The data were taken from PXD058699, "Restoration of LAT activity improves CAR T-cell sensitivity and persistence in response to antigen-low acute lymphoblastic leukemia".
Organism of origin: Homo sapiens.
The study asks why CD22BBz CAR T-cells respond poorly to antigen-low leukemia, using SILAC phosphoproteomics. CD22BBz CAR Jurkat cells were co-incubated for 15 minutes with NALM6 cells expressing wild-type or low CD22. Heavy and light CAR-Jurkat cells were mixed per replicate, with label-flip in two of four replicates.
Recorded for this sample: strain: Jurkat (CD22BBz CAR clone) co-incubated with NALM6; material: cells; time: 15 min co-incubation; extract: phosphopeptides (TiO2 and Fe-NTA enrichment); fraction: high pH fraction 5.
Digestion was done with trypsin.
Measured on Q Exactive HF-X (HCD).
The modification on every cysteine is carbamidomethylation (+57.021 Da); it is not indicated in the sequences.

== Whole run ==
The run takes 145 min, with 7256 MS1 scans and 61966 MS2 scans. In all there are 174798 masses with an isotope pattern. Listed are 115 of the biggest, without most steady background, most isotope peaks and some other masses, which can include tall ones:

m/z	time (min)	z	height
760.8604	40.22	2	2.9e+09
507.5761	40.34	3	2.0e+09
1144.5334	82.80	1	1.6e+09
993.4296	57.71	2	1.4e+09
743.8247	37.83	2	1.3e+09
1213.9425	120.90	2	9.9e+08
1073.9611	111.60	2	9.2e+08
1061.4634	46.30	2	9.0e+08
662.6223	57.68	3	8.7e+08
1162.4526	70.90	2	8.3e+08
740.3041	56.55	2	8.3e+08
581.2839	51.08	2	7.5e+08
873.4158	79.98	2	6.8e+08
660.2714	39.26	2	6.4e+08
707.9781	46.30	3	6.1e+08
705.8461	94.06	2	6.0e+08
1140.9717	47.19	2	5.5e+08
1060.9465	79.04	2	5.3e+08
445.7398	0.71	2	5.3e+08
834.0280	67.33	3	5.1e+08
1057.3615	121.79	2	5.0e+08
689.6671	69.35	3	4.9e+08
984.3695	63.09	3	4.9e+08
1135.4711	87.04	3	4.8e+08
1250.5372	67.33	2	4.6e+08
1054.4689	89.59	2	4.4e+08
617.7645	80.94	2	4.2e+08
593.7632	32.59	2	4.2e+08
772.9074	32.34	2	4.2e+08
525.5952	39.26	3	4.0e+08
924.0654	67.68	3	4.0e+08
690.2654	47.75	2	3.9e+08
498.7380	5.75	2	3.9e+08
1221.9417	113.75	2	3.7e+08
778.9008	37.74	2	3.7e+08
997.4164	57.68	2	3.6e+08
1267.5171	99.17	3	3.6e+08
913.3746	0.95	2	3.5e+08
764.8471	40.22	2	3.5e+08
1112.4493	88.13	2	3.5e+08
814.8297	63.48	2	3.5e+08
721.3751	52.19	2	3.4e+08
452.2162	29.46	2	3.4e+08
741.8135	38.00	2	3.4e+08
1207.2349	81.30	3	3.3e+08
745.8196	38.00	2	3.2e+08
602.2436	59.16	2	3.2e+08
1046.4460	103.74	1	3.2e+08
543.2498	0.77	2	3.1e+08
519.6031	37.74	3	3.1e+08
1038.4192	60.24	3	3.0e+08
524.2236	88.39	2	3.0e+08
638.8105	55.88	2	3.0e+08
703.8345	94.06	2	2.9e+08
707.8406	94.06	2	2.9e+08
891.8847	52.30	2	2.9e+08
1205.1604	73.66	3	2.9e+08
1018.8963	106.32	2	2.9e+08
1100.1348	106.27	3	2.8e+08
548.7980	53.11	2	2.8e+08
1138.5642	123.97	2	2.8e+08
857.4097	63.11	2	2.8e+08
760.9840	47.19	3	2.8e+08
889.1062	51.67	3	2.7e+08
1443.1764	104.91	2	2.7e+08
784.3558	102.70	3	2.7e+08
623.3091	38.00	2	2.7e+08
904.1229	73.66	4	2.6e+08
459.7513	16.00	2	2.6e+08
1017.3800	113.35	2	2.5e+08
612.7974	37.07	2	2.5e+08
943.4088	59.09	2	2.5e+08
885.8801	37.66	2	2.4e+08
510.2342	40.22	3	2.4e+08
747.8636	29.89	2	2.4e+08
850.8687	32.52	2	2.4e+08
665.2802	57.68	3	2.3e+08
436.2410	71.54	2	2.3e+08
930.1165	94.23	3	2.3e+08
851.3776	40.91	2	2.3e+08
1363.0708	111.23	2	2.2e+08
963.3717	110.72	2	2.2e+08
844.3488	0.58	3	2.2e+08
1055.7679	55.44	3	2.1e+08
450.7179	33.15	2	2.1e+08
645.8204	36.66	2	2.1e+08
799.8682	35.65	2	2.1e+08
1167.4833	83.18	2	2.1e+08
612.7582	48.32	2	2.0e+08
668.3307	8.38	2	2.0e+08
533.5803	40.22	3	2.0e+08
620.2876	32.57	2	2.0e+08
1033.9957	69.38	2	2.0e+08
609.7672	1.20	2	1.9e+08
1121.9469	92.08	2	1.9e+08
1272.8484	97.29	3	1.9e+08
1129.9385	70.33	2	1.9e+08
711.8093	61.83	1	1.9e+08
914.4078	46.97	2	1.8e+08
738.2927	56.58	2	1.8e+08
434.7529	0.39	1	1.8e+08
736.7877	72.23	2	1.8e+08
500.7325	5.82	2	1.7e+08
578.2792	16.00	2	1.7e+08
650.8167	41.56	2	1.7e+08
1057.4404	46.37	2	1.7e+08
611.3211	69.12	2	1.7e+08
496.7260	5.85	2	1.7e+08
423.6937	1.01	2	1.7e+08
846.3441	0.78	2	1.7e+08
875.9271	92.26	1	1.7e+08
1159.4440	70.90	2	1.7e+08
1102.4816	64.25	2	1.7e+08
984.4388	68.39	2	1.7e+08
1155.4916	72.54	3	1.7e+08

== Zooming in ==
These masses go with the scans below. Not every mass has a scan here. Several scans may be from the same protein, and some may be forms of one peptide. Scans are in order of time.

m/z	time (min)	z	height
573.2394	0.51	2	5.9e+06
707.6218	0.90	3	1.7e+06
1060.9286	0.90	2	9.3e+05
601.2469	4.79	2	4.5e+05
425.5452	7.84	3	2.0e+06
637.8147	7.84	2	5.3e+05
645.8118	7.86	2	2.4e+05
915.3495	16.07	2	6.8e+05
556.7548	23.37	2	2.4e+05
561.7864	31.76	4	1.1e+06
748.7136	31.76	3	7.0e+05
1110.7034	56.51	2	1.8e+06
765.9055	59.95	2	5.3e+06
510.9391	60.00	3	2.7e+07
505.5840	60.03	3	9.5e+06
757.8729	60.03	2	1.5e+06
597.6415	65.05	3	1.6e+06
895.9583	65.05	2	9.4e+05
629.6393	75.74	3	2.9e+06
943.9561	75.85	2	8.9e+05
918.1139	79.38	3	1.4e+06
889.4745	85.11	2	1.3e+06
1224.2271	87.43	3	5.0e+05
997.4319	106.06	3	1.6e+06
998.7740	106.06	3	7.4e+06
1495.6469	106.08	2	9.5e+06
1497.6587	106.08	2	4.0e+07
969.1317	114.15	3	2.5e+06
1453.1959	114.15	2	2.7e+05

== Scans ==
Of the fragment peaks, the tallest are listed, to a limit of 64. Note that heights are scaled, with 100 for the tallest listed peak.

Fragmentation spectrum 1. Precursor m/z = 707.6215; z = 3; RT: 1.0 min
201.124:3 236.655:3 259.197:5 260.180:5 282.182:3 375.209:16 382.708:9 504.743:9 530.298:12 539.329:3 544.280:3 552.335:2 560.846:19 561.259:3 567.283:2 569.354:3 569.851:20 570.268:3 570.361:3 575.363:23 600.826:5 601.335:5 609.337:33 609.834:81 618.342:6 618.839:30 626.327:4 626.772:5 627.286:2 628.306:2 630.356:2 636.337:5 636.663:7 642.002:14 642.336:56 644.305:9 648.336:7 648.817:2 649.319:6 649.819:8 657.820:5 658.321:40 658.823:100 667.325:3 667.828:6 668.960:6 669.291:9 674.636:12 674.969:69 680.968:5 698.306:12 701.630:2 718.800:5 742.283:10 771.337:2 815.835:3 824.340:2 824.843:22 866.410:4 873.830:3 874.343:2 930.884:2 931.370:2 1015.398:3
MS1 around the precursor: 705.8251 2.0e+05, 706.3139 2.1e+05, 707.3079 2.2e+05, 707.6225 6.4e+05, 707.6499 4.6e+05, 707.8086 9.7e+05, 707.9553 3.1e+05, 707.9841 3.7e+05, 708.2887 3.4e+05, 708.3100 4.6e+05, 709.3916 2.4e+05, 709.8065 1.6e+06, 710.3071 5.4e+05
Possible sequences:
  R(+6)PDPDS(ph)DEDEDYER(+6)ER(+6) (90%)
Protein: Splicing factor 45 (RBM17, Q96I25)
Labelled peaks: 236.655: y3++; 382.708: y5++; 504.743: y7++; 626.772: y9++; 873.830: y13++; 260.180: b2+; 375.209: b3+; 718.800: y11-H3PO4++; 824.843: y13-H3PO4++; 930.884: y15-H3PO4++; 771.337: b7-H3PO4+; 1015.398: b9-H3PO4+; 674.969: precursor-H3PO4+++

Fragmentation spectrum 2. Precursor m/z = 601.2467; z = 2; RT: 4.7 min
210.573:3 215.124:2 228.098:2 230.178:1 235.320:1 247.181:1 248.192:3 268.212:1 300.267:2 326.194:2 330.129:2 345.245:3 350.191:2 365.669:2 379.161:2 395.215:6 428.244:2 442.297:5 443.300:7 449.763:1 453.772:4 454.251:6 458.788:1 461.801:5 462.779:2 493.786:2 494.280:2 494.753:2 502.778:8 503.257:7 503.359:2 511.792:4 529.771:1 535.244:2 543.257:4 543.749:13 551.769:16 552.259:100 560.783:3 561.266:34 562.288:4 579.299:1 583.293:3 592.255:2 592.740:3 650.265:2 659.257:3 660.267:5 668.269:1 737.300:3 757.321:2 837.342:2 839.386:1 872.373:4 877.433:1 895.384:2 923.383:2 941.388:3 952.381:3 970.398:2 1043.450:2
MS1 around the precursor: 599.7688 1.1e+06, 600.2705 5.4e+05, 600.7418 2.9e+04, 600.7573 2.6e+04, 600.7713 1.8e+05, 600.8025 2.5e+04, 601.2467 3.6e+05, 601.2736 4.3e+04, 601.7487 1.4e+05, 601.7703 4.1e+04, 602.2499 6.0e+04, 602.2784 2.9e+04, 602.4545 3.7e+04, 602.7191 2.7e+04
Possible sequences:
  R(+6)S(ph)CEESWR(+6) (95%)
Protein: Kinesin-like protein KIF1C (KIF1C, O43896)
Labelled peaks: 454.251: y3+; 583.293: y4+; 872.373: y6+; 330.129: b2+; 350.191: y2-NH3+; 941.388: y7-H3PO4+; 650.265: b5-H3PO4+; 737.300: b6-H3PO4+; 923.383: b7-H3PO4+; 552.259: precursor-H3PO4++; 592.740: precursor-NH3++

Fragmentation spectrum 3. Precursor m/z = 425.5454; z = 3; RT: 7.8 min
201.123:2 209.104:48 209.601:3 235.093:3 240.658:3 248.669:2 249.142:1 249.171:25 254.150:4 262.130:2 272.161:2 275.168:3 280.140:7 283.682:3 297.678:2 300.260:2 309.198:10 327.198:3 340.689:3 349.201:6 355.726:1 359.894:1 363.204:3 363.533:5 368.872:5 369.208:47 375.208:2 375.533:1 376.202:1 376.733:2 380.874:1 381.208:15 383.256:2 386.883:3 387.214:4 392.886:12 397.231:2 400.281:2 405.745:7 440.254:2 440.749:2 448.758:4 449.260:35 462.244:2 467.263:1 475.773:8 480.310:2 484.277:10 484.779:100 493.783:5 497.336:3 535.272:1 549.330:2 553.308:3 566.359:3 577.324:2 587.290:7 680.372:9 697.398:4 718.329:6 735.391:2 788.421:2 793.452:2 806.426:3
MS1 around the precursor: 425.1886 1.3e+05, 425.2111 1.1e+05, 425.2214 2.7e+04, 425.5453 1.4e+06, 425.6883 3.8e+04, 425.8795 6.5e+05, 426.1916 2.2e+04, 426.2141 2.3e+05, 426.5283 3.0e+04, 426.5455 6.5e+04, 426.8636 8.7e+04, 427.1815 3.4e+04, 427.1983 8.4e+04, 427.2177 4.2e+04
Possible sequences:
  AHASLMS(ph)PGR(+6)R(+6) (99%)
Protein: Protein NPAT (NPAT, Q14207)
Labelled peaks: 400.281: y3+; 497.336: y4+; 249.171: y4++; 209.104: b2+; 280.140: b3+; 383.256: y3-NH3+; 480.310: y4-NH3+; 240.658: y4-NH3++; 566.359: y5-H3PO4+; 283.682: y5-H3PO4++; 697.398: y6-H3PO4+; 349.201: y6-H3PO4++; 405.745: y7-H3PO4++; 449.260: y8-H3PO4++; 484.779: y9-H3PO4++; 553.308: y10-H3PO4++; 262.130: b3-H2O+; 462.244: b5-H2O+; 392.886: precursor-H3PO4+++; 201.123: int. SL; 254.150: int. ASL-H2O; 272.161: int. ASL

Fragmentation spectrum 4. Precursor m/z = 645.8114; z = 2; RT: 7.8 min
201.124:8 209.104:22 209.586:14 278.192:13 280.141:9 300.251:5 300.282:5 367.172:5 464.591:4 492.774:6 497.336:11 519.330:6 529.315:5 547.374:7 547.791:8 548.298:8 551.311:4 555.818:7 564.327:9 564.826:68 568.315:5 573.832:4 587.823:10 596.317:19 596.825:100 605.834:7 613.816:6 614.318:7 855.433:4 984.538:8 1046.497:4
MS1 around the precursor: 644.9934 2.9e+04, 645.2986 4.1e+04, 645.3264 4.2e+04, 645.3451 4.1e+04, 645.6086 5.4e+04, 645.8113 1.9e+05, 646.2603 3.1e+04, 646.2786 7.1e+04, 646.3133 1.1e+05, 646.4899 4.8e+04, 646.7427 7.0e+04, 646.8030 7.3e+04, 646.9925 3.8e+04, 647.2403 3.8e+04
Against scan 3, this peptide measures about 15.99 Da heavier. The peaks in common include that scan's b2+, b3+ and y4+.
Possible sequences:
  AHASLM(ox)S(ph)PGR(+6)R(+6) (60%)
Protein: Protein NPAT (NPAT, Q14207), if the peptide is right
Labelled peaks: 497.336: y4+; 209.104: b2+; 280.141: b3+; 367.172: b4+; 984.538: y9-H3PO4+; 492.774: y9-H3PO4++; 596.825: precursor-H3PO4++; 613.816: precursor-CH4SO++; 201.124: int. SL; 614.318: precursor-CH4SO++ isotope

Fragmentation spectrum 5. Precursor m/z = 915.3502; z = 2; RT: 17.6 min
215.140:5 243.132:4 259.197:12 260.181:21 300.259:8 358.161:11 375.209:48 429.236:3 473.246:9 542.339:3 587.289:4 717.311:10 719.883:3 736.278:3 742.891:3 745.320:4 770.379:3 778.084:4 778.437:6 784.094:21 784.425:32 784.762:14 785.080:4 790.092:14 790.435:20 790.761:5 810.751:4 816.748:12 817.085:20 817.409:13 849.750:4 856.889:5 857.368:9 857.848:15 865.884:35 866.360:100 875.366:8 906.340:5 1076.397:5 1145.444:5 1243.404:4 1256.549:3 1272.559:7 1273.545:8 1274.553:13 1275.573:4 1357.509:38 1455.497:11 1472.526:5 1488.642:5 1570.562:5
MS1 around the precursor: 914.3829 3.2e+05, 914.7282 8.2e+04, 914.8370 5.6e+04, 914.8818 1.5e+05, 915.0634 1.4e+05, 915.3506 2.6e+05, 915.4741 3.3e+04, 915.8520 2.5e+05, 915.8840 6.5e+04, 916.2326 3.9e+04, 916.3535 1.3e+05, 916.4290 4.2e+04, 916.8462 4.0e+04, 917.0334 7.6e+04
Possible sequences:
  R(+6)PDPDS(ph)DEDEDYER(+6) (55%)
Protein: Splicing factor 45 (RBM17, Q96I25), if the peptide is right
Labelled peaks: 473.246: y3+; 717.311: y5+; 1076.397: y8+; 1243.404: y9+; 1455.497: y11+; 260.181: b2+; 375.209: b3+; 587.289: b5+; 1145.444: y9-H3PO4+; 1357.509: y11-H3PO4+; 1472.526: y12-H3PO4+; 736.278: b6-H2O+; 866.360: precursor-H3PO4++; 906.340: precursor-H2O++

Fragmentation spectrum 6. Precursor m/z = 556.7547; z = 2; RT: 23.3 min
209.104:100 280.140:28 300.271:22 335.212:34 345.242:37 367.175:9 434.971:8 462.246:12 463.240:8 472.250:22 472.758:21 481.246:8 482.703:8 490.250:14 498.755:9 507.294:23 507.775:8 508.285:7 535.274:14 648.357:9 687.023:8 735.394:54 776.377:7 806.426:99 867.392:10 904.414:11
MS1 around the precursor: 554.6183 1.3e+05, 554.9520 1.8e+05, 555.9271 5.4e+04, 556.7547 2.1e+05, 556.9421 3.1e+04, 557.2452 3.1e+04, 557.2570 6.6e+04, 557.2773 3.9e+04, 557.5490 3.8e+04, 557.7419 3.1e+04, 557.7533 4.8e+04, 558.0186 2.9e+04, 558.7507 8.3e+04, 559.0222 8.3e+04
Relative to scan 3, this peptide measures about 162.12 Da lighter. Recurring here: scan 3's b2+ and b3+. Shifted by that mass: scan 3's y4+ to 335.212 (y3+ here).
Possible sequences:
  AHASLMS(ph)PGR(+6) (99%)
Protein: Protein NPAT (NPAT, Q14207)
Labelled peaks: 335.212: y3+; 904.414: y8+; 209.104: b2+; 280.140: b3+; 367.175: b4+; 535.274: y5-H3PO4+; 648.357: y6-H3PO4+; 735.394: y7-H3PO4+; 806.426: y8-H3PO4+; 472.250: y9-H3PO4++; 462.246: b5-H2O+; 507.775: precursor-H3PO4++

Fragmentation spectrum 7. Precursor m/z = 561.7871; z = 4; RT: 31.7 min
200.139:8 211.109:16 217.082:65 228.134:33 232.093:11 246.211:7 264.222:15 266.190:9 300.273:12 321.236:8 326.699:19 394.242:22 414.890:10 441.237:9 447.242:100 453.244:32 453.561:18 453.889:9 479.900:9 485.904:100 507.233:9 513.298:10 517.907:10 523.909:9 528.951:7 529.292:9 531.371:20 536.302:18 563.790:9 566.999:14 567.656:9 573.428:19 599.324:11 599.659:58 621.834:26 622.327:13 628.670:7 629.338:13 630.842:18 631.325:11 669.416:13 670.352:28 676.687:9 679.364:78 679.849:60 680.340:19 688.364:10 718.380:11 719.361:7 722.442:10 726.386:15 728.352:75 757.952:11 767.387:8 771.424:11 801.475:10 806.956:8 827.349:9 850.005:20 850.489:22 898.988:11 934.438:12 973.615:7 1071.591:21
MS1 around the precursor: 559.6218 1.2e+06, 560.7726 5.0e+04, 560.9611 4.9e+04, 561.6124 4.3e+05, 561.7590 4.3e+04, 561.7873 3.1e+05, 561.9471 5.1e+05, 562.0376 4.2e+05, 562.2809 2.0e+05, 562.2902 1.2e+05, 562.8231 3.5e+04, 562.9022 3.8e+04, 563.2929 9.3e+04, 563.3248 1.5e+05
Possible sequences:
  SESGSPSAGGHSK(+4)PPHS(ph)PLVLK(+4) (90%)
Protein: Myc proto-oncogene protein (MYC, P01106)
Labelled peaks: 264.222: y2+; 573.428: y5+; 1071.591: y9+; 536.302: y9++; 771.424: y14++; 806.956: y15++; 898.988: y17++; 599.659: y17+++; 628.670: y18+++; 676.687: y20+++; 217.082: b2+; 246.211: y2-H2O+; 973.615: y9-H3PO4+; 722.442: y14-H3PO4++; 757.952: y15-H3PO4++; 801.475: y16-H3PO4++; 850.005: y17-H3PO4++; 827.349: b17-H2O++; 232.093: int. SGS; 507.233: int. PSAGGH

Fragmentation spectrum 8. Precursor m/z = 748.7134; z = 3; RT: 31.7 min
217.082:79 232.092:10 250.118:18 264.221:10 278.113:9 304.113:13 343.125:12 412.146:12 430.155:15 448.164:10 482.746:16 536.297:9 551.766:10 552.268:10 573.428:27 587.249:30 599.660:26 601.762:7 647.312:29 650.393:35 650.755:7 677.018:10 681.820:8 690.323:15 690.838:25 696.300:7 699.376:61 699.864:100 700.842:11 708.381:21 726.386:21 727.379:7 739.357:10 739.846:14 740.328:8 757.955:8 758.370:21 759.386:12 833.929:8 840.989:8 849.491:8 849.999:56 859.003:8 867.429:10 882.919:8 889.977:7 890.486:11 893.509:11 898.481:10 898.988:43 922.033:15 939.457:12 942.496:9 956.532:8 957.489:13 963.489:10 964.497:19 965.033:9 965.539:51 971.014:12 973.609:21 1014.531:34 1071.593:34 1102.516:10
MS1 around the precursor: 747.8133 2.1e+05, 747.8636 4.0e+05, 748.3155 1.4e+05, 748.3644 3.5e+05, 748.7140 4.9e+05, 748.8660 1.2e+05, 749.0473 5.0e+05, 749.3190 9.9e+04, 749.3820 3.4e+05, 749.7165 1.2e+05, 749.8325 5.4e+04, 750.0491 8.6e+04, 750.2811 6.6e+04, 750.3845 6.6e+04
The same neutral mass as scan 7, at another charge and at about the same time. Shared peaks include scan 7's b2+, y2+, y5+, y9+, y9++ and y17++.
Possible sequences:
  SESGSPSAGGHSK(+4)PPHS(ph)PLVLK(+4) (90%)
Protein: Myc proto-oncogene protein (MYC, P01106)
Labelled peaks: 264.221: y2+; 573.428: y5+; 1071.593: y9+; 536.297: y9++; 898.988: y17++; 942.496: y18++; 971.014: y19++; 1014.531: y20++; 217.082: b2+; 304.113: b3+; 448.164: b5+; 956.532: y8-H2O+; 973.609: y9-H3PO4+; 757.955: y15-H3PO4++; 849.999: y17-H3PO4++; 889.977: y17-H2O++; 893.509: y18-H3PO4++; 922.033: y19-H3PO4++; 965.539: y20-H3PO4++; 343.125: b4-H2O+; 430.155: b5-H2O+; 232.092: int. SGS; 890.486: y17-H2O++ isotope

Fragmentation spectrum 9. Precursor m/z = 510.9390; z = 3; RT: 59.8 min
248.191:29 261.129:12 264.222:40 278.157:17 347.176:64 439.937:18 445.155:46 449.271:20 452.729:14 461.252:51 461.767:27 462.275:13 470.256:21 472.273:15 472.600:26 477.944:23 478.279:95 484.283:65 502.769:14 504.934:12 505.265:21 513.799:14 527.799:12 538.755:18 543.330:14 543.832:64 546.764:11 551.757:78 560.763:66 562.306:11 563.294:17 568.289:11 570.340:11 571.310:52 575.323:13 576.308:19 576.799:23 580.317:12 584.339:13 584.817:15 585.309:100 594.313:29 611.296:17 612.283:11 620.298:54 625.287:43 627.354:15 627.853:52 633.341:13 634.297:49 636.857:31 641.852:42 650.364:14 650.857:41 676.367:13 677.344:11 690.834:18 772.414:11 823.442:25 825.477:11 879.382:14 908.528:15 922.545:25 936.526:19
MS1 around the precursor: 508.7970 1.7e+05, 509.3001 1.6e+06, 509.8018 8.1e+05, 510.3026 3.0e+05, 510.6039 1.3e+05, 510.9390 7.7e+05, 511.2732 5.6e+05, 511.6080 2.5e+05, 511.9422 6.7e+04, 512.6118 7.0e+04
Possible sequences:
  DR(+6)S(ph)PSR(+6)LDTFLK(+4) (98%)
Protein: Centrosomal protein of 135 kDa (CEP135, Q66GS9)
Labelled peaks: 264.222: y2+; 627.354: y5+; 543.832: y9++; 278.157: b2+; 445.155: b3+; 452.729: b7++; 560.763: b9++; 634.297: b10++; 690.834: b11++; 261.129: b2-NH3+; 347.176: b3-H3PO4+; 461.252: b8-H3PO4++; 551.757: b9-H2O++; 585.309: b10-H3PO4++; 625.287: b10-H2O++; 641.852: b11-H3PO4++; 478.279: precursor-H3PO4+++; 504.934: precursor-H2O+++; 505.265: precursor-NH3+++; 575.323: int. PSR(+6)LD; 676.367: int. PSR(+6)LDT

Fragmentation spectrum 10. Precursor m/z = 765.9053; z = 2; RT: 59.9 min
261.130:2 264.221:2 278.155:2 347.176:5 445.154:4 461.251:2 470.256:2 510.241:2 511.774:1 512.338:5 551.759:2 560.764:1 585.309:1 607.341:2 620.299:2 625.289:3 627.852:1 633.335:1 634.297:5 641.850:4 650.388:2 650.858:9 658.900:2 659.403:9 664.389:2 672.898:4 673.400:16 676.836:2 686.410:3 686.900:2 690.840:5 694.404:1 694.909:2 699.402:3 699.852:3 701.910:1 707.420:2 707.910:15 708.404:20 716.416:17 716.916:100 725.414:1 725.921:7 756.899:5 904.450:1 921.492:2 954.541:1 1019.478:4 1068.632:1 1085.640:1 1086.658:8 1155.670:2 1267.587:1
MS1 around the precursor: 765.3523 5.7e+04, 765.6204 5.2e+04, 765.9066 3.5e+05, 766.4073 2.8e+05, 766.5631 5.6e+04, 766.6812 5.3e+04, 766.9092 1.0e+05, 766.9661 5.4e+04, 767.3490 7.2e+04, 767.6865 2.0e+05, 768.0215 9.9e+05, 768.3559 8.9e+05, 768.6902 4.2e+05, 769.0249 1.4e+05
The same neutral mass as scan 9, in a different charge state and at about the same time. Shared peaks include that scan's b2+, b3+, b9++, b10++, b11++ and y2+.
Possible sequences:
  DR(+6)S(ph)PSR(+6)LDTFLK(+4) (99%)
Protein: Centrosomal protein of 135 kDa (CEP135, Q66GS9)
Labelled peaks: 264.221: y2+; 512.338: y4+; 1086.658: y9+; 278.155: b2+; 445.154: b3+; 904.450: b7+; 1019.478: b8+; 510.241: b8++; 560.764: b9++; 1267.587: b10+; 634.297: b10++; 690.840: b11++; 1155.670: y10-H3PO4+; 659.403: y11-H3PO4++; 261.130: b2-NH3+; 347.176: b3-H3PO4+; 921.492: b8-H3PO4+; 461.251: b8-H3PO4++; 511.774: b9-H3PO4++; 551.759: b9-H2O++; 585.309: b10-H3PO4++; 625.289: b10-H2O++; 641.850: b11-H3PO4++; 716.916: precursor-H3PO4++; 756.899: precursor-H2O++

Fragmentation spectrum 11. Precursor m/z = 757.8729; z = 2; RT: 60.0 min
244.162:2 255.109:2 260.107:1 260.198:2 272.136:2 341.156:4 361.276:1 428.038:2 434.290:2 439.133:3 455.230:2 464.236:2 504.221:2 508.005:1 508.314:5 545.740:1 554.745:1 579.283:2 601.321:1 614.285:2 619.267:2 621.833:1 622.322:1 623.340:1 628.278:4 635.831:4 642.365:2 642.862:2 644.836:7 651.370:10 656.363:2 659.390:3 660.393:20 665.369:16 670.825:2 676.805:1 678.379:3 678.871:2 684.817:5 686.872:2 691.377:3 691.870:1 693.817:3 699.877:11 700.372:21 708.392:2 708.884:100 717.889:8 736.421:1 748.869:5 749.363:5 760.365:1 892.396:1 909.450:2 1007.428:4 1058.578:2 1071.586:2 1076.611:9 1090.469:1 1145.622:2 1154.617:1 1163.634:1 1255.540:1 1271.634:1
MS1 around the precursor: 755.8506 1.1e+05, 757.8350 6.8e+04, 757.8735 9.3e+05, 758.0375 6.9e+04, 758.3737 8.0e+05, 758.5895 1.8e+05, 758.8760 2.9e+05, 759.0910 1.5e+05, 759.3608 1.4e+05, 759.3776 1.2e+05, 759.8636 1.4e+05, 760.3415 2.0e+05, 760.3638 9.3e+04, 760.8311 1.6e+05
Possible sequences:
  DRS(ph)PSRLDTFLK (99%)
Protein: Centrosomal protein of 135 kDa (CEP135, Q66GS9)
Labelled peaks: 260.198: y2+; 508.314: y4+; 623.340: y5+; 736.421: y6+; 1076.611: y9+; 700.372: y11++; 272.136: b2+; 439.133: b3+; 892.396: b7+; 1007.428: b8+; 504.221: b8++; 554.745: b9++; 1255.540: b10+; 628.278: b10++; 684.817: b11++; 1145.622: y10-H3PO4+; 651.370: y11-H3PO4++; 255.109: b2-NH3+; 341.156: b3-H3PO4+; 909.450: b8-H3PO4+; 455.230: b8-H3PO4++; 1090.469: b9-H2O+; 545.740: b9-H2O++; 579.283: b10-H3PO4++; 619.267: b10-H2O++; 635.831: b11-H3PO4++; 708.884: precursor-H3PO4++; 748.869: precursor-H2O++; 749.363: precursor-NH3++

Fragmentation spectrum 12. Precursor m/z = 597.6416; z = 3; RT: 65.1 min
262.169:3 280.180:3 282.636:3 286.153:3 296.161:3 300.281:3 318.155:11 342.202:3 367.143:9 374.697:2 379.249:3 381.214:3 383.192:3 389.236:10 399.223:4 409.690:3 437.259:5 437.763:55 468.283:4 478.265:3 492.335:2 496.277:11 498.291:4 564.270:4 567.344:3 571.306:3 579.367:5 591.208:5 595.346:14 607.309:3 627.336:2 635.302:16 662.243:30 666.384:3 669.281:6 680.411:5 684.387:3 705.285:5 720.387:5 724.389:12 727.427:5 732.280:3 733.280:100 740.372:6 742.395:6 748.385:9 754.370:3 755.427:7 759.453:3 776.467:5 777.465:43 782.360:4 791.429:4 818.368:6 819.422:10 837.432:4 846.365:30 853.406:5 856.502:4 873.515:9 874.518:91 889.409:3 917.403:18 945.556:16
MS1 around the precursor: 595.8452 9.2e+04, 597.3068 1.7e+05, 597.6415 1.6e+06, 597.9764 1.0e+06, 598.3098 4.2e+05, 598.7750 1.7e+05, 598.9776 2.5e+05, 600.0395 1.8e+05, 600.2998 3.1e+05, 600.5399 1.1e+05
Possible sequences:
  R(+6)S(ph)M(ox)GGAAIAPPTSLVEK(+4) (99%)
Protein: Splicing factor 45 (RBM17, Q96I25)
Labelled peaks: 280.180: y2+; 379.249: y3+; 492.335: y4+; 579.367: y5+; 680.411: y6+; 777.465: y7+; 389.236: y7++; 874.518: y8+; 437.763: y8++; 945.556: y9+; 591.208: b5+; 662.243: b6+; 733.280: b7+; 367.143: b7++; 846.365: b8+; 917.403: b9+; 262.169: y2-H2O+; 759.453: y7-H2O+; 856.502: y8-H2O+; 564.270: b6-H3PO4+; 282.636: b6-H3PO4++; 635.302: b7-H3PO4+; 669.281: b7-CH4SO+; 318.155: b7-H3PO4++; 748.385: b8-H3PO4+; 782.360: b8-CH4SO+; 374.697: b8-H3PO4++; 819.422: b9-H3PO4+; 853.406: b9-CH4SO+; 705.285: a7+; 818.368: a8+; 889.409: a9+; 296.161: int. PPT; 342.202: int. LVE; 383.192: int. PPTS; 399.223: int. PTSL; 496.277: int. PPTSL; 498.291: int. PTSLV; 595.346: int. PPTSLV; 627.336: int. PTSLVE

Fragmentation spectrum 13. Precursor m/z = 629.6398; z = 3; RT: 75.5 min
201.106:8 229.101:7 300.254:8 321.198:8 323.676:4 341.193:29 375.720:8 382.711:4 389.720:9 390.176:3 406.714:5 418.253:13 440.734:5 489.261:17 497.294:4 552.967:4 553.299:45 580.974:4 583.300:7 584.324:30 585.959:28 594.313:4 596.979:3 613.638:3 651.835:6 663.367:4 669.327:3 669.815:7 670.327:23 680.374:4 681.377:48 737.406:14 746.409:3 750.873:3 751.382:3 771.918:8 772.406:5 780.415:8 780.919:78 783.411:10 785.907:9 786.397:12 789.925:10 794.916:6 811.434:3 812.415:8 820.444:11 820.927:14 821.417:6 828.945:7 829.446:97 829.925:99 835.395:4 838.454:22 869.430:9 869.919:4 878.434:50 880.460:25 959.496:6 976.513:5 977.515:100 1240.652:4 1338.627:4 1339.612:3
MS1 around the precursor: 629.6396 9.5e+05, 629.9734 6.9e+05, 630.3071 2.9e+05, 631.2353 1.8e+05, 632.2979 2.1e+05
Possible sequences:
  MPSAR(+6)PPS(ph)PPLSSWER(+6) (99%)
Protein: Kinesin-like protein KIF1C (KIF1C, O43896)
Labelled peaks: 583.300: y4+; 670.327: y5+; 783.411: y6+; 880.460: y7+; 440.734: y7++; 977.515: y8+; 489.261: y8++; 1338.627: y11+; 669.815: y11++; 750.873: y12++; 786.397: y13++; 878.434: y15++; 585.959: y15+++; 229.101: b2+; 323.676: b6++; 959.496: y8-H2O+; 1240.652: y11-H3PO4+; 737.406: y13-H3PO4++; 780.919: y14-H3PO4++; 829.446: y15-H3PO4++; 869.430: y15-H2O++; 869.919: y15-NH3++; 812.415: b8-H3PO4+; 406.714: b8-H3PO4++; 201.106: a2+; 596.979: precursor-H3PO4+++; 321.198: int. SAR(+6); 418.253: int. PSAR(+6)

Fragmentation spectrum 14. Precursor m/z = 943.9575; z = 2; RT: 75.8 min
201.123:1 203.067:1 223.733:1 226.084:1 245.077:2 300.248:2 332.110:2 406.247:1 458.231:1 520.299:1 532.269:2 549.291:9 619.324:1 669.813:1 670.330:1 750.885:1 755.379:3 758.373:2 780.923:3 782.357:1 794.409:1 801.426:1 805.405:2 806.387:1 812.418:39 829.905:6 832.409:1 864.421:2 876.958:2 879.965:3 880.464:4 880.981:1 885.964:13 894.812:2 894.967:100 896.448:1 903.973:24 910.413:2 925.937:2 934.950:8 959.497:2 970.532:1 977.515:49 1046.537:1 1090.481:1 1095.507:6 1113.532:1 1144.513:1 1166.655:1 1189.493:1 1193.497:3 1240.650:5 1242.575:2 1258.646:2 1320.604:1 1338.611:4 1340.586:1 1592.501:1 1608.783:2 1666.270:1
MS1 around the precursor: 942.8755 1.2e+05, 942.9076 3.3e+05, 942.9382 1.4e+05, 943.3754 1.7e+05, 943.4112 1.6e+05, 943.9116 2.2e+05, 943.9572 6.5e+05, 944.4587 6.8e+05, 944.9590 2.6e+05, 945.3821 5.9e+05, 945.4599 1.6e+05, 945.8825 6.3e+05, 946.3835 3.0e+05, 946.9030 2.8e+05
The same neutral mass as scan 13, at another charge and at about the same time. Recurring here: scan 13's y5+, y7+, y8+, y11+, y11++ and y12++.
Possible sequences:
  MPSAR(+6)PPS(ph)PPLSSWER(+6) (99%)
Protein: Kinesin-like protein KIF1C (KIF1C, O43896)
Labelled peaks: 670.330: y5+; 880.464: y7+; 977.515: y8+; 1144.513: y9+; 1338.611: y11+; 669.813: y11++; 750.885: y12++; 829.905: y14++; 549.291: b5+; 910.413: b8+; 959.497: y8-H2O+; 1046.537: y9-H3PO4+; 1240.650: y11-H3PO4+; 1320.604: y11-H2O+; 780.923: y14-H3PO4++; 532.269: b5-NH3+; 812.418: b8-H3PO4+; 1608.783: b15-H3PO4+; 894.967: precursor-H3PO4++; 934.950: precursor-H2O++; 201.123: int. LS

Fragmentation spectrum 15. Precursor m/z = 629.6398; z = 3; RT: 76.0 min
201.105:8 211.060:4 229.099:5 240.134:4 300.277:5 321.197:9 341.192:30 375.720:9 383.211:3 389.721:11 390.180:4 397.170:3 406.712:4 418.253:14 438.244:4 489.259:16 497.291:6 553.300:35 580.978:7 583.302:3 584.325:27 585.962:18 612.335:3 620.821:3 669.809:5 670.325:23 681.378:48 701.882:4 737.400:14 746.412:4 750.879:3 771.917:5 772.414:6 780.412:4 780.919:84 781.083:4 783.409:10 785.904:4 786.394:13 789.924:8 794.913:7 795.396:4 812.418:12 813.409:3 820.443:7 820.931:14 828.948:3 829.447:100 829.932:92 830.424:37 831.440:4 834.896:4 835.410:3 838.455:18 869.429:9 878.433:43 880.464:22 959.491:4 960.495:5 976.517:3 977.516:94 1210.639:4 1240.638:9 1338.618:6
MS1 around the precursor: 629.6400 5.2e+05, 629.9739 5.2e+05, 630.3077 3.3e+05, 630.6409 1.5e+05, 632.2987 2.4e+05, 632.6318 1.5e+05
Same precursor as scan 13. The peaks in common include scan 13's y8+, y8++, y11+, y11++, y12++, y13++, y15++ and y15+++.
Possible sequences:
  MPSAR(+6)PPS(ph)PPLSSWER(+6) (99%)
Protein: Kinesin-like protein KIF1C (KIF1C, O43896)
Labelled peaks: 583.302: y4+; 670.325: y5+; 783.409: y6+; 880.464: y7+; 977.516: y8+; 489.259: y8++; 1338.618: y11+; 669.809: y11++; 750.879: y12++; 786.394: y13++; 878.433: y15++; 585.962: y15+++; 229.099: b2+; 959.491: y8-H2O+; 960.495: y8-NH3+; 1240.638: y11-H3PO4+; 620.821: y11-H3PO4++; 701.882: y12-H3PO4++; 737.400: y13-H3PO4++; 780.919: y14-H3PO4++; 829.447: y15-H3PO4++; 869.429: y15-H2O++; 812.418: b8-H3PO4+; 406.712: b8-H3PO4++; 201.105: a2+; 321.197: int. SAR(+6); 418.253: int. PSAR(+6)

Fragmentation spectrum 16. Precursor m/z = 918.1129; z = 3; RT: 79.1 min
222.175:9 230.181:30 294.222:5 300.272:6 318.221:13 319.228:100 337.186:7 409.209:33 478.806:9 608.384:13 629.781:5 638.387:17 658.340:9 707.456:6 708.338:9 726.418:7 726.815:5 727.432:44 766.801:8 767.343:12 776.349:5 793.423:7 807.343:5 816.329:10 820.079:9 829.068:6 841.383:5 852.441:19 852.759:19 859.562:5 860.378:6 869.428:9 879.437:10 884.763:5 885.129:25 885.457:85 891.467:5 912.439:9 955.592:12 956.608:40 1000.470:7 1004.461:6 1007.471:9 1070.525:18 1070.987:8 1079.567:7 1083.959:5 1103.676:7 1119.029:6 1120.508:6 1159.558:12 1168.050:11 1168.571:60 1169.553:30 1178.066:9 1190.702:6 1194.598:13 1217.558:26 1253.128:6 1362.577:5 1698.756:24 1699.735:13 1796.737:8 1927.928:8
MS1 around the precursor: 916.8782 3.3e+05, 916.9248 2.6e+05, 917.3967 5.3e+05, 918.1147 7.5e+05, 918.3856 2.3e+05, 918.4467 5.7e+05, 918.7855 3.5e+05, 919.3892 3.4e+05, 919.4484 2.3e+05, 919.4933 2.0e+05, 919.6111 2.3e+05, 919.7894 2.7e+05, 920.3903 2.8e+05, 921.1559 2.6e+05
Possible sequences:
  VPAS(ph)PTR(+6)EEDSCFSFPK(+4)PPVDPAK(+4) (85%)
Protein: Armadillo repeat-containing protein 2 (ARMC2, Q8NEN0)
Labelled peaks: 222.175: y2+; 319.228: y3+; 727.432: y7+; 859.562: y8+; 956.608: y9+; 478.806: y9++; 1103.676: y10+; 1190.702: y11+; 829.068: y21+++; 1796.737: b15+; 1217.558: b21++; 337.186: b4-H3PO4+; 1070.525: b10-H3PO4+; 776.349: b14-H3PO4++; 816.329: b14-H2O++; 1698.756: b15-H3PO4+; 1927.928: b17-H3PO4+; 1004.461: b17-H2O++; 1168.571: b21-H3PO4++; 885.457: precursor-H3PO4+++; 912.439: precursor-NH3+++; 230.181: int. PK(+4); 409.209: int. PPVD; 638.387: int. PK(+4)PPVD

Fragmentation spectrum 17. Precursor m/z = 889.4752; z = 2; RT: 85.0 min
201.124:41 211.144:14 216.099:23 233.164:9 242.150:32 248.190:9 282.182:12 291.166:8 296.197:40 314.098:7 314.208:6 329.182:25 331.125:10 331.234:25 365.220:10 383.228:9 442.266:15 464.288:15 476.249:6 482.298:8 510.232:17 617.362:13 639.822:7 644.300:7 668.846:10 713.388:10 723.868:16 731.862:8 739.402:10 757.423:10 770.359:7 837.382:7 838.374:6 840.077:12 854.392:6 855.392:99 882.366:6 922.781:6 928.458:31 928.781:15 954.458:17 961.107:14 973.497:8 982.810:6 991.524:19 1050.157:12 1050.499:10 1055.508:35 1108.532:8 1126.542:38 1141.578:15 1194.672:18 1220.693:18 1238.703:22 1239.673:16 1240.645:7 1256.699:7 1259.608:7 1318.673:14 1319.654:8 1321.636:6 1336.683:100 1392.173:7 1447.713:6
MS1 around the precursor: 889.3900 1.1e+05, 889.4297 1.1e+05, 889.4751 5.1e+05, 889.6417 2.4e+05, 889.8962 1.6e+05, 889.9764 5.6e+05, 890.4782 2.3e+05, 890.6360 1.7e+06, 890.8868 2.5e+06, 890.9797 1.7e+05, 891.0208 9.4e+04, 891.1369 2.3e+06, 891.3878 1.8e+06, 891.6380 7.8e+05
Possible sequences:
  ISLQPIATVPNGGTT(ph)PK(+4) (90%)
  ISLQPIATVPNGGT(ph)TPK(+4) (5%)
Protein: E3 ubiquitin-protein ligase MSL2 (MSL2, Q9HCI7)
Labelled peaks under the best match: 248.190: y2+; 644.300: y6+; 855.392: y8+; 954.458: y9+; 1055.508: y10+; 1126.542: y11+; 1336.683: y13+; 668.846: y13++; 201.124: b2+; 314.208: b3+; 442.266: b4+; 837.382: y8-H2O+; 838.374: y8-NH3+; 1108.532: y11-H2O+; 1238.703: y13-H3PO4+; 1318.673: y13-H2O+; 1319.654: y13-NH3+; 1447.713: y14-NH3+; 723.868: y14-H2O++; 296.197: b3-H2O+; 211.144: int. PI; 216.099: int. GGT; 242.150: int. LQ; 282.182: int. PIA; 329.182: int. SLQ; 383.228: int. PIAT; 482.298: int. PIATV

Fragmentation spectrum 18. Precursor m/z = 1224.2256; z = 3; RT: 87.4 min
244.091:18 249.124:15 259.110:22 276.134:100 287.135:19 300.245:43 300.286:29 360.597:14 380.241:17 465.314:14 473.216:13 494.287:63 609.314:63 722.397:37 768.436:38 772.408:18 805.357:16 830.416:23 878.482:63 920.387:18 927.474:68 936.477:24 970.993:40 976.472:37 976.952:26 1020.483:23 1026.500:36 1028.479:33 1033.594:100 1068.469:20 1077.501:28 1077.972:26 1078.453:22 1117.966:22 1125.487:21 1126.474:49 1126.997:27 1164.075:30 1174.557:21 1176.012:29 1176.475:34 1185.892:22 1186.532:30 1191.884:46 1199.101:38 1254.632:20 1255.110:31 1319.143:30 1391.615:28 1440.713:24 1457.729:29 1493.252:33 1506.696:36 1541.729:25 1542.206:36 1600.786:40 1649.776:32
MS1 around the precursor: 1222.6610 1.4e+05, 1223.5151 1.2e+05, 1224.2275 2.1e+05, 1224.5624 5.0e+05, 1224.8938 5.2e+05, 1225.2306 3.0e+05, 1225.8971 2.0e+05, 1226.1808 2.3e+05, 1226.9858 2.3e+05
Possible sequences:
  FQSQADQDQQASGLQSPPS(ph)R(+6)DLS(ph)PTLIDNSAAK(+4) (70%)
  FQSQADQDQQASGLQS(ph)PPSR(+6)DLS(ph)PTLIDNSAAK(+4) (10%)
Protein: CTTNBP2 N-terminal-like protein (CTTNBP2NL, Q9P2B4)
Labelled peaks under the best match: 380.241: y4+; 494.287: y5+; 609.314: y6+; 722.397: y7+; 1033.594: y10+; 976.472: y17++; 276.134: b2+; 805.357: b7+; 920.387: b8+; 1176.475: b10+; 830.416: y15-H3PO4++; 927.474: y17-H3PO4++; 970.993: y18-H3PO4++; 1199.101: y23-H3PO4++; 1541.729: y29-H3PO4++; 259.110: b2-NH3+; 473.216: b4-H2O+; 287.135: int. SQA

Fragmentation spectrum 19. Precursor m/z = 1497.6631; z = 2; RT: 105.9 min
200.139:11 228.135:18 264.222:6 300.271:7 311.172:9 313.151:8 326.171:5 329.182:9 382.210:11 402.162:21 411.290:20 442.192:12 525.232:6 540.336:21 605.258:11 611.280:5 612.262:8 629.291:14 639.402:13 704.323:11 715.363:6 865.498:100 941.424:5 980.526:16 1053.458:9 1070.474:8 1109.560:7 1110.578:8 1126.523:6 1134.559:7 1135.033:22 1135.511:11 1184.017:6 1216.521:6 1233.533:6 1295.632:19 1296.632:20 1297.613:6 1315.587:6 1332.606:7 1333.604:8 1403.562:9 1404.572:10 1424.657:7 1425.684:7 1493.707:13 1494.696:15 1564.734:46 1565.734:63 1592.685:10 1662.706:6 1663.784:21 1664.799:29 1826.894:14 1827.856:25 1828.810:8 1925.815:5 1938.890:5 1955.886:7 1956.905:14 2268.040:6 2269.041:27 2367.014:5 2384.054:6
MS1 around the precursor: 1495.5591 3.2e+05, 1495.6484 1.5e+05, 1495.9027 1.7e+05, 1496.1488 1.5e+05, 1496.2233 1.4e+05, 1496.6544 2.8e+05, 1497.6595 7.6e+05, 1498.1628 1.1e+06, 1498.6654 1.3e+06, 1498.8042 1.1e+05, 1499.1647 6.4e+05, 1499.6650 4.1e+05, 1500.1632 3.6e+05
Possible sequences:
  NLTANDPSQEYVAS(ph)EGEEDPEVEFLK(+4) (99%)
Protein: Corepressor interacting with RBPJ 1 (CIR1, Q86X95)
Labelled peaks: 264.222: y2+; 411.290: y3+; 540.336: y4+; 639.402: y5+; 865.498: y7+; 980.526: y8+; 1109.560: y9+; 1295.632: y11+; 1662.706: y14+; 228.135: b2+; 329.182: b3+; 629.291: b6+; 941.424: b9+; 1070.474: b10+; 1233.533: b11+; 1332.606: b12+; 1493.707: y13-H3PO4+; 1564.734: y14-H3PO4+; 1663.784: y15-H3PO4+; 1955.886: y17-H3PO4+; 2268.040: y20-H3PO4+; 311.172: b3-H2O+; 382.210: b4-H2O+; 611.280: b6-H2O+; 612.262: b6-NH3+; 1053.458: b10-NH3+; 1216.521: b11-NH3+; 1315.587: b12-NH3+; 200.139: a2+; 313.151: int. PSQ; 326.171: int. PEV; 402.162: int. TAND; 442.192: int. PSQE; 605.258: int. PSQEY; 704.323: int. PSQEYV; 715.363: int. PEVEFL; 1296.632: y11+ isotope; 1333.604: b12+ isotope; 1565.734: y14-H3PO4+ isotope; 1664.799: y15-H3PO4+ isotope; 1956.905: y17-H3PO4+ isotope

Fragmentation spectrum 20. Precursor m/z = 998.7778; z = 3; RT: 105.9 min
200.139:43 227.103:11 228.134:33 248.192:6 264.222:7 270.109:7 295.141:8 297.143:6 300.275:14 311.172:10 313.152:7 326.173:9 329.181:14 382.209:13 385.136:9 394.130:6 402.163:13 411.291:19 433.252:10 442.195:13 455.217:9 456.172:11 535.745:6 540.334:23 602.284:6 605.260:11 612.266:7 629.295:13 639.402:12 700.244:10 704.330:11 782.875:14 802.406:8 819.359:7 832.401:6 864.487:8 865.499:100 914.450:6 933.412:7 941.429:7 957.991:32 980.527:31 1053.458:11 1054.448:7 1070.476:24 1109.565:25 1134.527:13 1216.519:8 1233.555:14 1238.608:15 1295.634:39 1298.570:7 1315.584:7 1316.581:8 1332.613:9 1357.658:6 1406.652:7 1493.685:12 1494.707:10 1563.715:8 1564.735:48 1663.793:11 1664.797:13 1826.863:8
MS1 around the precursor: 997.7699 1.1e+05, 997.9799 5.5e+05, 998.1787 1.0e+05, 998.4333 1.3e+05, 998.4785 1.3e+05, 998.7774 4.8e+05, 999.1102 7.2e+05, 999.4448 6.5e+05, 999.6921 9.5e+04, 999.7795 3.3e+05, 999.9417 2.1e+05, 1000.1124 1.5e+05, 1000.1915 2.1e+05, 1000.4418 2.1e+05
The same neutral mass as scan 19, in a different charge state and at about the same time. Recurring here: scan 19's y2+, y3+, y4+, y5+, y7+, y8+, y9+ and y11+.
Possible sequences:
  NLTANDPSQEYVAS(ph)EGEEDPEVEFLK(+4) (99%)
Protein: Corepressor interacting with RBPJ 1 (CIR1, Q86X95)
Labelled peaks: 264.222: y2+; 411.291: y3+; 540.334: y4+; 639.402: y5+; 865.499: y7+; 433.252: y7++; 980.527: y8+; 1109.565: y9+; 1238.608: y10+; 1295.634: y11+; 228.134: b2+; 329.181: b3+; 629.295: b6+; 941.429: b9+; 1070.476: b10+; 1332.613: b12+; 1406.652: y12-H2O+; 704.330: y12-NH3++; 1493.685: y13-H3PO4+; 1564.735: y14-H3PO4+; 782.875: y14-H3PO4++; 1663.793: y15-H3PO4+; 832.401: y15-H3PO4++; 1826.863: y16-H3PO4+; 1134.527: y20-H3PO4++; 311.172: b3-H2O+; 382.209: b4-H2O+; 612.266: b6-NH3+; 1053.458: b10-NH3+; 1216.519: b11-NH3+; 1315.584: b12-NH3+; 200.139: a2+; 227.103: int. PE; 295.141: int. PSQ-H2O; 313.152: int. PSQ; 326.173: int. PEV; 402.163: int. TAND; 442.195: int. PSQE; 455.217: int. PEVE; 602.284: int. PEVEF; 605.260: int. PSQEY; 1316.581: b12-NH3+ isotope; 1664.797: y15-H3PO4+ isotope

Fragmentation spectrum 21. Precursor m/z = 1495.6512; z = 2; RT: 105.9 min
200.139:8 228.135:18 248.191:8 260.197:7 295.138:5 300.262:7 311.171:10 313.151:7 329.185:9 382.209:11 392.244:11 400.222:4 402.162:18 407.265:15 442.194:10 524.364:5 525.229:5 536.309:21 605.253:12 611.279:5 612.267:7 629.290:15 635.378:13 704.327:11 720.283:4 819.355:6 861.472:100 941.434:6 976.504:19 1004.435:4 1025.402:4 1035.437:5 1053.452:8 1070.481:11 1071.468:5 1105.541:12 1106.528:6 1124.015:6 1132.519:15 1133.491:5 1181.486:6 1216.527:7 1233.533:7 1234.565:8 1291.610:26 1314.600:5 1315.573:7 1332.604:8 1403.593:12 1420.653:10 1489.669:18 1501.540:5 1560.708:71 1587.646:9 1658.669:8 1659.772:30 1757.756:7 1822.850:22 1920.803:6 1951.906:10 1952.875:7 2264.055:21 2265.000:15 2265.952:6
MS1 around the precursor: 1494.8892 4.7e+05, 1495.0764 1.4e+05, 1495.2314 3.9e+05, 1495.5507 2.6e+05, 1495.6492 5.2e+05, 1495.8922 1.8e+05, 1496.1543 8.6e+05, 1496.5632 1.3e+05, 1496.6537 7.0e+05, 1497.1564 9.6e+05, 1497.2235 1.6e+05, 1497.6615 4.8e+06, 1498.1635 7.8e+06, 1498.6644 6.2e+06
Compared with scan 20, the neutral mass is about 4.02 Da lighter. Shared peaks include scan 20's b2+, b3+, b6+, b9+, b10+ and b12+. Shifted by that mass: scan 20's y2+ to 260.197, y3+ to 407.265, y4+ to 536.309, y5+ to 635.378, y7+ to 861.472.
Possible sequences:
  NLTANDPSQEYVAS(ph)EGEEDPEVEFLK (99%)
Protein: Corepressor interacting with RBPJ 1 (CIR1, Q86X95)
Labelled peaks: 260.197: y2+; 407.265: y3+; 536.309: y4+; 635.378: y5+; 861.472: y7+; 976.504: y8+; 1105.541: y9+; 1291.610: y11+; 1420.653: y12+; 1587.646: y13+; 1658.669: y14+; 1757.756: y15+; 1920.803: y16+; 228.135: b2+; 329.185: b3+; 400.222: b4+; 629.290: b6+; 941.434: b9+; 1070.481: b10+; 1233.533: b11+; 1332.604: b12+; 1489.669: y13-H3PO4+; 1560.708: y14-H3PO4+; 1659.772: y15-H3PO4+; 1822.850: y16-H3PO4+; 1951.906: y17-H3PO4+; 2264.055: y20-H3PO4+; 1132.519: y20-H3PO4++; 311.171: b3-H2O+; 382.209: b4-H2O+; 611.279: b6-H2O+; 612.267: b6-NH3+; 1053.452: b10-NH3+; 1216.527: b11-NH3+; 1314.600: b12-H2O+; 1315.573: b12-NH3+; 200.139: a2+; 295.138: int. PSQ-H2O; 313.151: int. PSQ; 402.162: int. TAND; 442.194: int. PSQE; 605.253: int. PSQEY; 704.327: int. PSQEYV

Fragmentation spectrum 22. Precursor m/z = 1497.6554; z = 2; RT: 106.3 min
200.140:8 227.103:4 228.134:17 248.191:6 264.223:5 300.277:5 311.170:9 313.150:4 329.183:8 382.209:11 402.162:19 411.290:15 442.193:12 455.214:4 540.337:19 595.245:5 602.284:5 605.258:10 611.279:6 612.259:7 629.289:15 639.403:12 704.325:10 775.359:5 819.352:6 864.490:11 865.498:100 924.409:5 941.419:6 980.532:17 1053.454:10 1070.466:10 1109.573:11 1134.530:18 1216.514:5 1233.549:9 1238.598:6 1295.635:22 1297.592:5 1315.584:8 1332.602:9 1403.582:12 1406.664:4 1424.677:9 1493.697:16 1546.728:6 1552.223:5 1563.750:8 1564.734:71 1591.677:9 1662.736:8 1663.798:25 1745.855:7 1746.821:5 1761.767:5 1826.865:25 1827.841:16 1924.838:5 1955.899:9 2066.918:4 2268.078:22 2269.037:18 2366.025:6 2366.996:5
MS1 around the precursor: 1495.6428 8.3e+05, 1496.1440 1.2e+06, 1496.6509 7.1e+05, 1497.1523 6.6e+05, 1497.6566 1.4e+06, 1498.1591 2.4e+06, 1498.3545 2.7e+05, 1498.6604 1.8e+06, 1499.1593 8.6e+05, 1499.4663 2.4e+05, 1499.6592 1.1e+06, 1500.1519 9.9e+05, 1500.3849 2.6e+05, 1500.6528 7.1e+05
Same neutral mass as scan 20, in a different charge state and at about the same time. The peaks in common include scan 20's y3+, y4+, y5+, y7+, y8+, y9+, y10+ and y11+.
Possible sequences:
  NLTANDPSQEYVAS(ph)EGEEDPEVEFLK(+4) (99%)
Protein: Corepressor interacting with RBPJ 1 (CIR1, Q86X95)
Labelled peaks: 264.223: y2+; 411.290: y3+; 540.337: y4+; 639.403: y5+; 865.498: y7+; 980.532: y8+; 1109.573: y9+; 1238.598: y10+; 1295.635: y11+; 1424.677: y12+; 1591.677: y13+; 1662.736: y14+; 1761.767: y15+; 1924.838: y16+; 2366.025: y20+; 228.134: b2+; 329.183: b3+; 629.289: b6+; 941.419: b9+; 1070.466: b10+; 1233.549: b11+; 1332.602: b12+; 1406.664: y12-H2O+; 1493.697: y13-H3PO4+; 1564.734: y14-H3PO4+; 1663.798: y15-H3PO4+; 1826.865: y16-H3PO4+; 1955.899: y17-H3PO4+; 2268.078: y20-H3PO4+; 1134.530: y20-H3PO4++; 311.170: b3-H2O+; 382.209: b4-H2O+; 611.279: b6-H2O+; 612.259: b6-NH3+; 924.409: b9-NH3+; 1053.454: b10-NH3+; 1216.514: b11-NH3+; 1315.584: b12-NH3+; 200.140: a2+; 227.103: int. PE; 313.150: int. PSQ; 402.162: int. TAND; 442.193: int. PSQE; 455.214: int. PEVE; 602.284: int. PEVEF; 605.258: int. PSQEY; 704.325: int. PSQEYV

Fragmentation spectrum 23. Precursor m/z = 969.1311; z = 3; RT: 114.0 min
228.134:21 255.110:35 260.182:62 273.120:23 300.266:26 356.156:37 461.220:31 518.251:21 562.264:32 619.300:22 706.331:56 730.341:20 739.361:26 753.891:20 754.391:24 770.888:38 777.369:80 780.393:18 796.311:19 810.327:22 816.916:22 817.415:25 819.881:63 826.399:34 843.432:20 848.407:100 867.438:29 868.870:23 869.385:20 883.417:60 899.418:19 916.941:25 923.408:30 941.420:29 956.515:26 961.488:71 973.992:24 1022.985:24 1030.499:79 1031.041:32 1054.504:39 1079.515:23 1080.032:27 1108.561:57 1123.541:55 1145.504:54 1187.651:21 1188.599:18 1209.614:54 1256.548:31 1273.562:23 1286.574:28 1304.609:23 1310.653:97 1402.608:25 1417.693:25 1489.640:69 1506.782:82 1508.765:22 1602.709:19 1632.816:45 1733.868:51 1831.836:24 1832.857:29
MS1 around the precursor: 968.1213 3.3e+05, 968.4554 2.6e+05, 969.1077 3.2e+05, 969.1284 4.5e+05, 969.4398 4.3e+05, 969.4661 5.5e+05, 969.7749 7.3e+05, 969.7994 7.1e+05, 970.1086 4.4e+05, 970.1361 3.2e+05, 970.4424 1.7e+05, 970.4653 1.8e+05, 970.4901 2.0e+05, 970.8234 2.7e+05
Possible sequences:
  NASTSTSVINVTGS(ph)PVTTFLAASTHDDK(+4) (99%)
Protein: E3 ubiquitin-protein ligase MSL2 (MSL2, Q9HCI7)
Labelled peaks: 518.251: y4+; 619.300: y5+; 706.331: y6+; 777.369: y7+; 848.407: y8+; 961.488: y9+; 1108.561: y10+; 1209.614: y11+; 1310.653: y12+; 1506.782: y14+; 753.891: y14++; 1831.836: y17+; 1022.985: y19++; 1079.515: y20++; 273.120: b3+; 1632.816: y16-H3PO4+; 816.916: y16-H3PO4++; 1733.868: y17-H3PO4+; 867.438: y17-H3PO4++; 973.992: y19-H3PO4++; 255.110: b3-H2O+; 356.156: b4-H2O+; 730.341: b8-H2O+; 228.134: int. IN; 754.391: y14++ isotope; 817.415: y16-H3PO4++ isotope

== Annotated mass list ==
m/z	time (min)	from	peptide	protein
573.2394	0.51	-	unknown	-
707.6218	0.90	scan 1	R(+6)PDPDS(ph)DEDEDYER(+6)ER(+6)	RBM17
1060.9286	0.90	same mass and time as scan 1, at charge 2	R(+6)PDPDS(ph)DEDEDYER(+6)ER(+6)	RBM17
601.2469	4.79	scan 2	R(+6)S(ph)CEESWR(+6)	KIF1C
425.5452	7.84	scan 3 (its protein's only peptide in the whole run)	AHASLMS(ph)PGR(+6)R(+6)	NPAT (rests on one peptide)
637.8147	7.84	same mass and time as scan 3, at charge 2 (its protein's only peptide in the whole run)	AHASLMS(ph)PGR(+6)R(+6)	NPAT (rests on one peptide)
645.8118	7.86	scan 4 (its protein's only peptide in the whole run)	AHASLM(ox)S(ph)PGR(+6)R(+6) (uncertain)	NPAT, if the peptide is right (rests on one peptide)
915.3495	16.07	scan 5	R(+6)PDPDS(ph)DEDEDYER(+6) (uncertain)	RBM17, if the peptide is right
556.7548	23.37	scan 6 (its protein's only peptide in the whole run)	AHASLMS(ph)PGR(+6)	NPAT (rests on one peptide)
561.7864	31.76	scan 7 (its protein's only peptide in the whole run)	SESGSPSAGGHSK(+4)PPHS(ph)PLVLK(+4)	MYC (rests on one peptide)
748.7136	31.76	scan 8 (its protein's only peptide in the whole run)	SESGSPSAGGHSK(+4)PPHS(ph)PLVLK(+4)	MYC (rests on one peptide)
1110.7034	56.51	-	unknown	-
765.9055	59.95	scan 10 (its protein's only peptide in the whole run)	DR(+6)S(ph)PSR(+6)LDTFLK(+4)	CEP135 (rests on one peptide)
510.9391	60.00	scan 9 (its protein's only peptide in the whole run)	DR(+6)S(ph)PSR(+6)LDTFLK(+4)	CEP135 (rests on one peptide)
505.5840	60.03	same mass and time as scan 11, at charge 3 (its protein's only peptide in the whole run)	DRS(ph)PSRLDTFLK	CEP135 (rests on one peptide)
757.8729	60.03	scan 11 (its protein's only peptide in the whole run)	DRS(ph)PSRLDTFLK	CEP135 (rests on one peptide)
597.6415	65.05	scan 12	R(+6)S(ph)M(ox)GGAAIAPPTSLVEK(+4)	RBM17
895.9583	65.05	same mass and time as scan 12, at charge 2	R(+6)S(ph)M(ox)GGAAIAPPTSLVEK(+4)	RBM17
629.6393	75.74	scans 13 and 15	MPSAR(+6)PPS(ph)PPLSSWER(+6)	KIF1C
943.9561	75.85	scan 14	MPSAR(+6)PPS(ph)PPLSSWER(+6)	KIF1C
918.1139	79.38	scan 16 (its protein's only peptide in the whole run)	VPAS(ph)PTR(+6)EEDSCFSFPK(+4)PPVDPAK(+4)	ARMC2 (rests on one peptide)
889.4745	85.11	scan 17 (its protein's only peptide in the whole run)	ISLQPIATVPNGGTT(ph)PK(+4) (site uncertain)	MSL2 (rests on one peptide)
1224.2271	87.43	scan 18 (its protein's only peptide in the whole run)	FQSQADQDQQASGLQSPPS(ph)R(+6)DLS(ph)PTLIDNSAAK(+4) (site uncertain)	CTTNBP2NL (rests on one peptide)
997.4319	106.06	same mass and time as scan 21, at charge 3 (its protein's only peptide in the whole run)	NLTANDPSQEYVAS(ph)EGEEDPEVEFLK	CIR1 (rests on one peptide)
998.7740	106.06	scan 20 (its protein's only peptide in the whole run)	NLTANDPSQEYVAS(ph)EGEEDPEVEFLK(+4)	CIR1 (rests on one peptide)
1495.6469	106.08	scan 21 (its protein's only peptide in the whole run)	NLTANDPSQEYVAS(ph)EGEEDPEVEFLK	CIR1 (rests on one peptide)
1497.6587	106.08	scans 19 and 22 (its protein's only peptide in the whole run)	NLTANDPSQEYVAS(ph)EGEEDPEVEFLK(+4)	CIR1 (rests on one peptide)
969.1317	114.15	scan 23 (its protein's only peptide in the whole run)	NASTSTSVINVTGS(ph)PVTTFLAASTHDDK(+4)	MSL2 (rests on one peptide)
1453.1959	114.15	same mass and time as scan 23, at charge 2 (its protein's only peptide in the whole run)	NASTSTSVINVTGS(ph)PVTTFLAASTHDDK(+4)	MSL2 (rests on one peptide)

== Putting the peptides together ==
- Scans 1 and 12: 2 peptides of Splicing factor 45 (RBM17, Q96I25). These scans cover residues 150-165 and 168-184 of its 401 residues. Scan 5 may belong here too.
- Scans 2, 13, 14 and 15: 2 peptides of Kinesin-like protein KIF1C (KIF1C, O43896). These scans cover residues 683-690 and 908-923 of its 1103 residues.
- Scans 3 and 6: 2 peptides of Protein NPAT (NPAT, Q14207). These scans cover residues 201-211 of its 1427 residues. Scan 4 may belong here too.
- Scans 17 and 23: 2 peptides of E3 ubiquitin-protein ligase MSL2 (MSL2, Q9HCI7). These scans cover residues 380-396 and 538-565 of its 577 residues.